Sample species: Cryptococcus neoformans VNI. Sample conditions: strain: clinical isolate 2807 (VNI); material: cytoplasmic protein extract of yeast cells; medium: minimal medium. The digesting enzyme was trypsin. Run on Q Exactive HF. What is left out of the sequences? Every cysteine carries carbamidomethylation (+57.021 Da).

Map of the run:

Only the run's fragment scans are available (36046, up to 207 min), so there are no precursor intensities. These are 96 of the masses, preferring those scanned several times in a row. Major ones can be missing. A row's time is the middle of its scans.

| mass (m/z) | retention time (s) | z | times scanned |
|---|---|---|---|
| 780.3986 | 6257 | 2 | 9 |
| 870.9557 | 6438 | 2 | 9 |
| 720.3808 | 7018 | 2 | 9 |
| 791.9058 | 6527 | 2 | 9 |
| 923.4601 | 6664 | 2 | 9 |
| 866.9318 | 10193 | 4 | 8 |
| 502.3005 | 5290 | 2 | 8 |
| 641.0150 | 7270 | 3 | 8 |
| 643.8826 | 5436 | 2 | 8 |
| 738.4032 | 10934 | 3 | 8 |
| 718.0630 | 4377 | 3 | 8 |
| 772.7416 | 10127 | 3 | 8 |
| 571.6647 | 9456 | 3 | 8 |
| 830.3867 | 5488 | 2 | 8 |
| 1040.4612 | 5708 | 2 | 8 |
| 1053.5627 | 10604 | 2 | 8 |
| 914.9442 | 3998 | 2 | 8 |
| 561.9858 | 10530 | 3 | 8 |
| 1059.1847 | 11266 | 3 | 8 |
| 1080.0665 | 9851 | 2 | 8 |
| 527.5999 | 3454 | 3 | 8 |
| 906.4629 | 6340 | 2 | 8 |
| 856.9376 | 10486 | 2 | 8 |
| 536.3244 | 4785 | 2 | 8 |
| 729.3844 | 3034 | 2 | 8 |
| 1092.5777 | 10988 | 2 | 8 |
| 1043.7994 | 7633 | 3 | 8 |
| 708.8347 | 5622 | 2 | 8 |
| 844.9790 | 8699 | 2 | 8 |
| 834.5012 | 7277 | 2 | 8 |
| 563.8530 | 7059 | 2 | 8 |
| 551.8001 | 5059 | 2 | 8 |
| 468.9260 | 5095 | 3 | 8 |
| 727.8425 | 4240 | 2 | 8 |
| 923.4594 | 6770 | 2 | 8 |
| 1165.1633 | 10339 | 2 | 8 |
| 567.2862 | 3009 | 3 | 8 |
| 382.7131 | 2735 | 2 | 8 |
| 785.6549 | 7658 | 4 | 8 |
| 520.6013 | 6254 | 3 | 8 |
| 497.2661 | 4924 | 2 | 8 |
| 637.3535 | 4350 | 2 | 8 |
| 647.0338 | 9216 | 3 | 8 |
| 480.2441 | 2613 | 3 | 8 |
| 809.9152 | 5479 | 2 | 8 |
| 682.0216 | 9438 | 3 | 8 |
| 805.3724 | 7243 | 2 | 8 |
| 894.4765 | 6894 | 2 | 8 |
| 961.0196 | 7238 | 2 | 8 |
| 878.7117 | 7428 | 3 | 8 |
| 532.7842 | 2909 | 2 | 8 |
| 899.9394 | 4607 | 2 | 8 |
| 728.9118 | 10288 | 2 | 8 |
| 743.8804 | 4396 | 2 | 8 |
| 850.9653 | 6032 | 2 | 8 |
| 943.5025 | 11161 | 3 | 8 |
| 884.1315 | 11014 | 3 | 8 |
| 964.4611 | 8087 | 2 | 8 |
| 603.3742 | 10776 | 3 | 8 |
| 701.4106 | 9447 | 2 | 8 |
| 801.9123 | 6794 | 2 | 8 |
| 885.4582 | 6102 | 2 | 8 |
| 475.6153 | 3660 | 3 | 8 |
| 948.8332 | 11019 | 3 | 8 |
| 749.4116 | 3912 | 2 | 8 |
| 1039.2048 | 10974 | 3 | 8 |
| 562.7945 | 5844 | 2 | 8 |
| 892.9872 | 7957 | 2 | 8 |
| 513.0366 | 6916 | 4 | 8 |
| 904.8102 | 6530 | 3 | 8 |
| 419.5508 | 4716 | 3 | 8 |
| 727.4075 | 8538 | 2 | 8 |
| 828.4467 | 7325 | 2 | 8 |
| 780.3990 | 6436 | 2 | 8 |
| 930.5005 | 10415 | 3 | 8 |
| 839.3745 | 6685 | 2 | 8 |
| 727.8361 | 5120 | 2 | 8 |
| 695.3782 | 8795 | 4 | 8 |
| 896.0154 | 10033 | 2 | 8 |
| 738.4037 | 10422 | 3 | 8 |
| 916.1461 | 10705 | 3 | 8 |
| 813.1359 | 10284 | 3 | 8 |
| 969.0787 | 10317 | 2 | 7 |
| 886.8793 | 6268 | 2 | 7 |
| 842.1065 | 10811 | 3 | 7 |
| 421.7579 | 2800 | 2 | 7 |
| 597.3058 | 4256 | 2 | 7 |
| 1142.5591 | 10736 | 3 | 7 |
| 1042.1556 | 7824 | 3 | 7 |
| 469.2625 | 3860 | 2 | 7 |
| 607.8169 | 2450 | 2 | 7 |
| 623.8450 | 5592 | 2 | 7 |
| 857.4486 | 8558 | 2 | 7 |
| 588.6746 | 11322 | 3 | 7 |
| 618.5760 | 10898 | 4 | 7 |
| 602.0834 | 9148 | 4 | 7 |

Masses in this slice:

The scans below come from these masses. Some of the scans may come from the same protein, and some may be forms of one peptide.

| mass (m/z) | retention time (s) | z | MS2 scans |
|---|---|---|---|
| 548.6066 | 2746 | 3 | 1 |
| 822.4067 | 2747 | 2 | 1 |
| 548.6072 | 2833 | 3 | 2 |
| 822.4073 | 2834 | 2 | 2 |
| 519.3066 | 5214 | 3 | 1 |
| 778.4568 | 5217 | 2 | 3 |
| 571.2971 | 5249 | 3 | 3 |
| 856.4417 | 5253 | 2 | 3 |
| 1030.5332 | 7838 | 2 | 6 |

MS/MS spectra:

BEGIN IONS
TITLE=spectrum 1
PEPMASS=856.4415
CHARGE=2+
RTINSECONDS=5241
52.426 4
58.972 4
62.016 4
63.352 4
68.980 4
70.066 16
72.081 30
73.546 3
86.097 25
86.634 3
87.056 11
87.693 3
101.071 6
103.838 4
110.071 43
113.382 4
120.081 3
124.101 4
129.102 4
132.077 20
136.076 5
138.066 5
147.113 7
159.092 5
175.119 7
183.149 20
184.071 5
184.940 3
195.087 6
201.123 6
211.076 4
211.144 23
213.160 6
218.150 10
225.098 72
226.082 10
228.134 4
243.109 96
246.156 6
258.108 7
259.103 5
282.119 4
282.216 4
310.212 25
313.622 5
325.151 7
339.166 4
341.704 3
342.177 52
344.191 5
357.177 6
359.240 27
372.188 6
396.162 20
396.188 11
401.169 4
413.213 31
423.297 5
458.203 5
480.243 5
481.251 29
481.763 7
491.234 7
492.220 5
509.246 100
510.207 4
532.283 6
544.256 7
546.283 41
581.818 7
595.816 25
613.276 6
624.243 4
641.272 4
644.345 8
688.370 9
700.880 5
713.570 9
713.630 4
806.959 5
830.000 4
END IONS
Annotated peaks:
70.066	P immonium
86.097	L/I immonium
87.056	N immonium
101.071	Q immonium
110.071	H immonium
136.076	Y immonium
175.119	y1
225.098	b2
246.156	y2
259.103	int. SGN
282.119	b3
357.177	int. LDQ
359.240	y3
372.188	int. SGNI
396.162	b4
481.251	a5
491.234	b5-H2O
492.220	b5-NH3
509.246	b5
Candidate: HSGNIPLDQIYDIAR (prob. 99%)

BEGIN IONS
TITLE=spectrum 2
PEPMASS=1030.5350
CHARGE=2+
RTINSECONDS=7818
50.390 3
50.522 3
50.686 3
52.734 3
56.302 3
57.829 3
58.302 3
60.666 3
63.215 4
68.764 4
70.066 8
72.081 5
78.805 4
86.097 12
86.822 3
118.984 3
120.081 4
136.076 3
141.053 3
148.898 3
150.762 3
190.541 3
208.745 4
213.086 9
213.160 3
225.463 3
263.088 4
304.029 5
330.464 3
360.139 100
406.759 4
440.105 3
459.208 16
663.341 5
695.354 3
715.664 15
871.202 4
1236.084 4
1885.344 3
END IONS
Annotated peaks:
70.066	P immonium
72.081	V immonium
86.097	L/I immonium
213.086	int. PD
213.160	int. IV
263.088	y2
360.139	y3
459.208	y4
663.341	b6
695.354	b13²⁺
Candidate: SPHDIIVAIQEGEIVVPDE (prob. 90%)

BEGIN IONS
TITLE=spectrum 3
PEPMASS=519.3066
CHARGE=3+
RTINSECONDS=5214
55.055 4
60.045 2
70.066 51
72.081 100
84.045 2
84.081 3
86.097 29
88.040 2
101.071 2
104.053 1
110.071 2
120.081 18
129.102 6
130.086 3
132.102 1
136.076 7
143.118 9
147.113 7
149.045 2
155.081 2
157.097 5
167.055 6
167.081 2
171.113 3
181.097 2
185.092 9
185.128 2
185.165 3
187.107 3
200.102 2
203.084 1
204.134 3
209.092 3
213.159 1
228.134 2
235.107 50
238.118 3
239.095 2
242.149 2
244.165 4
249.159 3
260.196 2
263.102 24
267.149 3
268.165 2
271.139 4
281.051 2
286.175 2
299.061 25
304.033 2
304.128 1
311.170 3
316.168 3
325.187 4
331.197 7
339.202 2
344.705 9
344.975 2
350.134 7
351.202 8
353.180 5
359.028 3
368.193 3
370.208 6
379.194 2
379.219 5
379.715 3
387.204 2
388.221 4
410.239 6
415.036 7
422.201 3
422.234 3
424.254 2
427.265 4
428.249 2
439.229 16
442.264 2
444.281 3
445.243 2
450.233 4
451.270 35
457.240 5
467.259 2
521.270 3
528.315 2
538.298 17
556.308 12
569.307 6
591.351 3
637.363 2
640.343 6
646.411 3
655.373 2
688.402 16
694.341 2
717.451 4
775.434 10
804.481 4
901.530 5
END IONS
Annotated peaks:
60.045	S immonium
70.066	P immonium
72.081	V immonium
84.045	Q-NH3 immonium
84.081	K-NH3 immonium
86.097	L/I immonium
101.071	a1
129.102	y1-H2O
130.086	y1-NH3
143.118	int. AV-CO
147.113	y1
157.097	int. PS-CO
167.081	int. PS-H2O
171.113	int. AV
185.092	int. PS
185.165	int. LV-CO
187.107	int. VS
200.102	b2
213.159	int. LV
242.149	int. AAV
260.196	y2
268.165	int. VSV-H2O
271.139	b3
286.175	int. VSV
353.180	b4-NH3
370.208	b4
439.229	b5-H2O
442.264	y9-H2O²⁺
451.270	y9²⁺
457.240	b5
528.315	a6
538.298	b6-H2O
556.308	b6
637.363	b7-H2O
646.411	y6
655.373	b7
717.451	y7
804.481	y8
901.530	y9
Candidate: QAAVSVVPSASSLVIK (prob. 99%)

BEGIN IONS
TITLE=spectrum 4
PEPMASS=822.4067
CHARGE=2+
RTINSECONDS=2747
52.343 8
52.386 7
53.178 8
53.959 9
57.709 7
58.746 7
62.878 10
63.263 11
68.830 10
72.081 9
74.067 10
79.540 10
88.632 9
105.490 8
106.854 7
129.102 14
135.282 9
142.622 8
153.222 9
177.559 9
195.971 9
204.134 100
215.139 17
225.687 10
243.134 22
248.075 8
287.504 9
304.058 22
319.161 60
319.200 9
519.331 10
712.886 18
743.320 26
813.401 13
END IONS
Annotated peaks:
72.081	V immonium
129.102	y1-H2O
204.134	y2
215.139	a2
243.134	b2
319.161	y3
813.401	precursor-H2O²⁺
Candidate: EILGTAHSVGCTVDGK (prob. 60%)

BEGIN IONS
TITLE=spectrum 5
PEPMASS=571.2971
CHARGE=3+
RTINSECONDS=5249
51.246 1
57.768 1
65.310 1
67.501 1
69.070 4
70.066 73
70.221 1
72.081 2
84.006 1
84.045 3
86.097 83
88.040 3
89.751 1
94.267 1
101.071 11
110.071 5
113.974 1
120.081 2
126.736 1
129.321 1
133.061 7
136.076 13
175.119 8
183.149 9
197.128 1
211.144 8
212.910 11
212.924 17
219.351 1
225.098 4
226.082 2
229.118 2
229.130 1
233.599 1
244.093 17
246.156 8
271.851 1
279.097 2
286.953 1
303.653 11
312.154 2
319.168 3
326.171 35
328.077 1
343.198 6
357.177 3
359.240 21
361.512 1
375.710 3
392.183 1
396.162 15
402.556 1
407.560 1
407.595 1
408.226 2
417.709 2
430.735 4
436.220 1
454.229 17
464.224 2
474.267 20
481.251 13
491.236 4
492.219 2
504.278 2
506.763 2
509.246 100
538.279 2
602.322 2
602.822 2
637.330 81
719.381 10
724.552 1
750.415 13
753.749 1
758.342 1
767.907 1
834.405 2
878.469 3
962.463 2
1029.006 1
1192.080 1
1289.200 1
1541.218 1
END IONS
Same neutral mass as scan 1, in a different charge state and at about the same time. The peaks in common include scan 1's b2, b4, b5, y1, y2 and y3.
Annotated peaks:
70.066	P immonium
84.045	Q-NH3 immonium
86.097	L/I immonium
88.040	D immonium
101.071	Q immonium
110.071	H immonium
136.076	Y immonium
175.119	y1
183.149	int. IP-CO
211.144	int. IP
225.098	b2
229.118	int. LD
229.130	y2-NH3
244.093	int. DQ
246.156	y2
279.097	int. YD
303.653	b6²⁺
319.168	y5²⁺
326.171	int. PLD
357.177	int. LDQ
359.240	y3
375.710	y6²⁺
392.183	int. IYD
396.162	b4
417.709	b8²⁺
430.735	y7-H2O²⁺
454.229	int. PLDQ
474.267	y4
481.251	a5
491.236	b5-H2O
492.219	b5-NH3
509.246	b5
538.279	b10²⁺
602.322	y10²⁺
602.822	y10²⁺ iso1
637.330	y5
719.381	b7
750.415	y6
834.405	b8
878.469	y7
962.463	b9
Candidate: HSGNIPLDQIYDIAR (prob. 99%)

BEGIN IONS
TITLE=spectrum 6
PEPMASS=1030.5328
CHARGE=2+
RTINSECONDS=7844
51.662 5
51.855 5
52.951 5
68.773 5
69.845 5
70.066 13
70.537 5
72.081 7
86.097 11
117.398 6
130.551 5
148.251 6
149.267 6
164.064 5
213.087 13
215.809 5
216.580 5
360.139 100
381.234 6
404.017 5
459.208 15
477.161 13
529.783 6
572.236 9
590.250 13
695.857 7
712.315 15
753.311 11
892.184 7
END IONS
Annotated peaks:
70.066	P immonium
72.081	V immonium
86.097	L/I immonium
213.087	int. PD
360.139	y3
459.208	y4
Candidate: SPHDIIVAIQEGEIVVPDE (prob. 60%)

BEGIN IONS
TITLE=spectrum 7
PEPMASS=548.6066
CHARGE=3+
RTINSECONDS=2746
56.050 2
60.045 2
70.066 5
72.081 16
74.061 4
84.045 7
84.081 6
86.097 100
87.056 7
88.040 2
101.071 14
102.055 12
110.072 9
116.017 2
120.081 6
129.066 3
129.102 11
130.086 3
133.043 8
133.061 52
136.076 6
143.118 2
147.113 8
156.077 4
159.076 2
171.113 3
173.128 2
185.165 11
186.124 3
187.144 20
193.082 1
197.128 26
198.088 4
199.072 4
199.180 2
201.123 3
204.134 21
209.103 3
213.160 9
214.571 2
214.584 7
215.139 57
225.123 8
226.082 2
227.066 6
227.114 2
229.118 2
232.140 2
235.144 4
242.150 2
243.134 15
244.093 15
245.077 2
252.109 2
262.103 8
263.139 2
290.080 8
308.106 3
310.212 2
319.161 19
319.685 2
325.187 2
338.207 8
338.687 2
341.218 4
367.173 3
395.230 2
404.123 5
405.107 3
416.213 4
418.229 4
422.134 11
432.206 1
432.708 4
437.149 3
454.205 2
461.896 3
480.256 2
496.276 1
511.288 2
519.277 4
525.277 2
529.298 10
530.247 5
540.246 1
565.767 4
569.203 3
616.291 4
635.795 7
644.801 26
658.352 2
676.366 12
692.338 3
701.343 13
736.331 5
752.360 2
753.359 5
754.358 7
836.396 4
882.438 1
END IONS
Annotated peaks:
60.045	S immonium
72.081	V immonium
74.061	y1²⁺
84.045	E-H2O immonium
84.081	K-NH3 immonium
86.097	L/I immonium
88.040	D immonium
102.055	a1
110.072	H immonium
129.102	y1-H2O
130.086	y1-NH3
133.043	C(cam) immonium
143.118	int. LG-CO
147.113	y1
159.076	int. GT
171.113	int. LG
173.128	int. TV-CO
186.124	y2-H2O
201.123	int. TV
204.134	y2
209.103	int. AH
215.139	a2
225.123	b2-H2O
243.134	b2
319.161	y3
338.207	b3-H2O
367.173	int. GTAH
395.230	b4-H2O
418.229	y4
496.276	b5-H2O
519.277	y5
530.247	y10²⁺
565.767	y11²⁺
616.291	y12²⁺
635.795	y13-H2O²⁺
644.801	y13²⁺
692.338	y14-H2O²⁺
701.343	y14²⁺
736.331	y7
Candidate: EILGTAHSVGCTVDGK (prob. 99%)

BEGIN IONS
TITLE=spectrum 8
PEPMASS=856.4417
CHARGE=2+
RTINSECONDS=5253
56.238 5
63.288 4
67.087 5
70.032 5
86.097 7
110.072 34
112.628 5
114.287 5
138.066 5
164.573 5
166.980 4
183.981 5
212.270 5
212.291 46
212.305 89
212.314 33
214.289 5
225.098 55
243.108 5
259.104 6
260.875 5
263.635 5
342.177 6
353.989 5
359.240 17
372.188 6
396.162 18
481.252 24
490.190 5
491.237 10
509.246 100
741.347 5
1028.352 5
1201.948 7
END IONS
The same precursor as scan 1 and at about the same time. The peaks in common include scan 1's b2, b4, b5 and y3.
Annotated peaks:
86.097	L/I immonium
110.072	H immonium
225.098	b2
259.104	int. SGN
359.240	y3
372.188	int. SGNI
396.162	b4
481.252	a5
491.237	b5-H2O
509.246	b5
Candidate: HSGNIPLDQIYDIAR (prob. 90%)

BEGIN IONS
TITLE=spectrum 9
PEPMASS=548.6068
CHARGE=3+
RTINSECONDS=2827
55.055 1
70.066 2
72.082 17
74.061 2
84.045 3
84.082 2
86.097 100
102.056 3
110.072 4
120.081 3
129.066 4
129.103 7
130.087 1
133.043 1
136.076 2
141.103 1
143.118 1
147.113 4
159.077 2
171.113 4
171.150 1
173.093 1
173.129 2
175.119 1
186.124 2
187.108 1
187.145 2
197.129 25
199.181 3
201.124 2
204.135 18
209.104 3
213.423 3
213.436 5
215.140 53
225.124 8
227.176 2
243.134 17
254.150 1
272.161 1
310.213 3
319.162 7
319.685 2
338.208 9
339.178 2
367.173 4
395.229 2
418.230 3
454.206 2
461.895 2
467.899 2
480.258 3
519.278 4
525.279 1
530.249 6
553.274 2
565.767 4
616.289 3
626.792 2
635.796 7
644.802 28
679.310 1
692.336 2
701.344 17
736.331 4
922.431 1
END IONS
Same precursor as scan 7. The peaks in common include scan 7's y4, y5, y7, y10²⁺, y11²⁺, y12²⁺, y13²⁺ and y14²⁺.
Annotated peaks:
72.082	V immonium
74.061	y1²⁺
84.045	E-H2O immonium
84.082	K-NH3 immonium
86.097	L/I immonium
102.056	a1
110.072	H immonium
129.103	y1-H2O
130.087	y1-NH3
133.043	C(cam) immonium
143.118	int. LG-CO
147.113	y1
159.077	int. GT
171.113	int. LG
173.093	int. TA
173.129	int. TV-CO
186.124	y2-H2O
187.108	y2-NH3
199.181	int. IL-CO
201.124	int. TV
204.135	y2
209.104	int. AH
215.140	a2
225.124	b2-H2O
227.176	int. IL
243.134	b2
254.150	int. LGT-H2O
272.161	int. LGT
319.162	y3
338.208	b3-H2O
367.173	int. GTAH
395.229	b4-H2O
418.230	y4
467.899	y14³⁺
519.278	y5
530.249	y10²⁺
565.767	y11²⁺
616.289	y12²⁺
635.796	y13-H2O²⁺
644.802	y13²⁺
679.310	y6
692.336	y14-H2O²⁺
701.344	y14²⁺
736.331	y7
922.431	y9
Candidate: EILGTAHSVGCTVDGK (prob. 99%)

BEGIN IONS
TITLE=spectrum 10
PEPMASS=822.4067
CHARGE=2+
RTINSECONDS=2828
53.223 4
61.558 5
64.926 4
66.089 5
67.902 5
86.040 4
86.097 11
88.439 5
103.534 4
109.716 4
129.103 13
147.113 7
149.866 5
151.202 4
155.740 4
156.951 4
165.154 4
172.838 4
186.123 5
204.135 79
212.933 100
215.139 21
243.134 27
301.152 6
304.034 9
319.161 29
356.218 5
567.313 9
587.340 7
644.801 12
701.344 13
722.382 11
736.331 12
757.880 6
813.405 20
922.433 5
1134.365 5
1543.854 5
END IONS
Same neutral mass as scan 9, at another charge and at about the same time. Shared peaks include scan 9's b2, y1, y2, y3, y7, y9, y13²⁺ and y14²⁺.
Annotated peaks:
86.097	L/I immonium
129.103	y1-H2O
147.113	y1
186.123	y2-H2O
204.135	y2
215.139	a2
243.134	b2
301.152	y3-H2O
319.161	y3
356.218	b3
567.313	b6-H2O
644.801	y13²⁺
701.344	y14²⁺
722.382	b7
736.331	y7
757.880	y15²⁺
813.405	precursor-H2O²⁺
922.433	y9
Candidate: EILGTAHSVGCTVDGK (prob. 99%)

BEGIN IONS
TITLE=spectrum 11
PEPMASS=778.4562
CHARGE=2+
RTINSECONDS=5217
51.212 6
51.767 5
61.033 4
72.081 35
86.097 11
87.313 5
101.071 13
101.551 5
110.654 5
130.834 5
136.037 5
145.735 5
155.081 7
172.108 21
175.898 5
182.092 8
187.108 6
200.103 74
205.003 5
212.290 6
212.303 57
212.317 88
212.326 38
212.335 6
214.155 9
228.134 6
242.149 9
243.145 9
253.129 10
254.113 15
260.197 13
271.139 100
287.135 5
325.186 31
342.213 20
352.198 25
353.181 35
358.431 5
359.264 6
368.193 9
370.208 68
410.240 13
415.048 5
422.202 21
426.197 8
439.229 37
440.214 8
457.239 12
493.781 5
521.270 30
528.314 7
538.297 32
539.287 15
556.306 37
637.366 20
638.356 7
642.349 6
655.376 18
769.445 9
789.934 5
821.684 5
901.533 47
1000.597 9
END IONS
The same neutral mass as scan 3, at another charge and at about the same time. The peaks in common include scan 3's b2, b3, b4, b5, b6, b7, y2 and y9.
Annotated peaks:
72.081	V immonium
86.097	L/I immonium
101.071	a1
172.108	a2
182.092	b2-H2O
187.108	int. VS
200.103	b2
242.149	int. AAV
243.145	a3
253.129	b3-H2O
254.113	b3-NH3
260.197	y2
271.139	b3
342.213	a4
352.198	b4-H2O
353.181	b4-NH3
359.264	y3
370.208	b4
439.229	b5-H2O
440.214	b5-NH3
457.239	b5
528.314	a6
538.297	b6-H2O
556.306	b6
637.366	b7-H2O
655.376	b7
769.445	precursor-H2O²⁺
901.533	y9
1000.597	y10
Candidate: QAAVSVVPSASSLVIK (prob. 99%)

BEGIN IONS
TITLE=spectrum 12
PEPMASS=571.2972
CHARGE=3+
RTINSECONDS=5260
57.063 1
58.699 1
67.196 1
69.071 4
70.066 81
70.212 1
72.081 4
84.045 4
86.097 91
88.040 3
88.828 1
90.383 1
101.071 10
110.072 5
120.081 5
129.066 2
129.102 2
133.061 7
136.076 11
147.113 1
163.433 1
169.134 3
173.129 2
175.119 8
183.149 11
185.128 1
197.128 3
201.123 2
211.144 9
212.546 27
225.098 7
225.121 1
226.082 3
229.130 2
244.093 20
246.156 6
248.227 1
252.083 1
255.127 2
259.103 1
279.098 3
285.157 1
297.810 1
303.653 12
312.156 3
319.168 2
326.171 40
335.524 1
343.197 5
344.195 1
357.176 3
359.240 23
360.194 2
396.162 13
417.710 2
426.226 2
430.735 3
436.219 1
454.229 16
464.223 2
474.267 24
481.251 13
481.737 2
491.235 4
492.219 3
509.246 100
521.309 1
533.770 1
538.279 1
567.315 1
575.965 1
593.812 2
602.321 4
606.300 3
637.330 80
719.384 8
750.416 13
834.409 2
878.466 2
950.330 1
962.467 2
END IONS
Same precursor as scan 5 and at about the same time. The peaks in common include that scan's y2, y3, y4, y5, y5²⁺, y6, y7 and y10²⁺.
Annotated peaks:
70.066	P immonium
84.045	Q-NH3 immonium
86.097	L/I immonium
88.040	D immonium
101.071	Q immonium
110.072	H immonium
136.076	Y immonium
175.119	y1
183.149	int. IP-CO
185.128	int. IA
211.144	int. IP
225.098	b2
229.130	y2-NH3
244.093	int. DQ
246.156	y2
255.127	b5²⁺
259.103	int. SGN
279.098	int. YD
285.157	int. GNI
303.653	b6²⁺
319.168	y5²⁺
326.171	int. PLD
357.176	int. LDQ
359.240	y3
360.194	b7²⁺
396.162	b4
417.710	b8²⁺
430.735	y7-H2O²⁺
454.229	int. PLDQ
474.267	y4
481.251	a5
481.737	b9²⁺
491.235	b5-H2O
492.219	b5-NH3
509.246	b5
538.279	b10²⁺
567.315	int. PLDQI
593.812	y10-NH3²⁺
602.321	y10²⁺
606.300	b6
637.330	y5
719.384	b7
750.416	y6
834.409	b8
878.466	y7
962.467	b9
Candidate: HSGNIPLDQIYDIAR (prob. 99%)

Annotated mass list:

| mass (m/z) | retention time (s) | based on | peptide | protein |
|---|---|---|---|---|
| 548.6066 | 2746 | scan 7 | EILGTAHSVGCTVDGK | Large subunit ribosomal protein L12 (J9VTA4) |
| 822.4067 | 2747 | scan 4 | EILGTAHSVGCTVDGK (uncertain) | Large subunit ribosomal protein L12 (J9VTA4), if the peptide is right |
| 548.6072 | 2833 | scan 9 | EILGTAHSVGCTVDGK | Large subunit ribosomal protein L12 (J9VTA4) |
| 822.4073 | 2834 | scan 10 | EILGTAHSVGCTVDGK | Large subunit ribosomal protein L12 (J9VTA4) |
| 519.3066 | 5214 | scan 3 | QAAVSVVPSASSLVIK | Large subunit ribosomal protein L12 (J9VTA4) |
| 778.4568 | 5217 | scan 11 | QAAVSVVPSASSLVIK | Large subunit ribosomal protein L12 (J9VTA4) |
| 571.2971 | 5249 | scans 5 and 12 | HSGNIPLDQIYDIAR | Large subunit ribosomal protein L12 (J9VTA4) |
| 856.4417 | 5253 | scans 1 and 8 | HSGNIPLDQIYDIAR | Large subunit ribosomal protein L12 (J9VTA4) |
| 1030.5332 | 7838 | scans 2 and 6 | SPHDIIVAIQEGEIVVPDE | Large subunit ribosomal protein L12 (J9VTA4) |

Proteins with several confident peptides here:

- Scans 1, 2, 3, 5, 7, 8, 9, 10, 11 and 12: 4 peptides of Large subunit ribosomal protein L12 (CNAG_01480, J9VTA4). These scans cover residues 68-83, 100-114 and 131-165 of its 165 residues. Scans 4 and 6 may belong here too.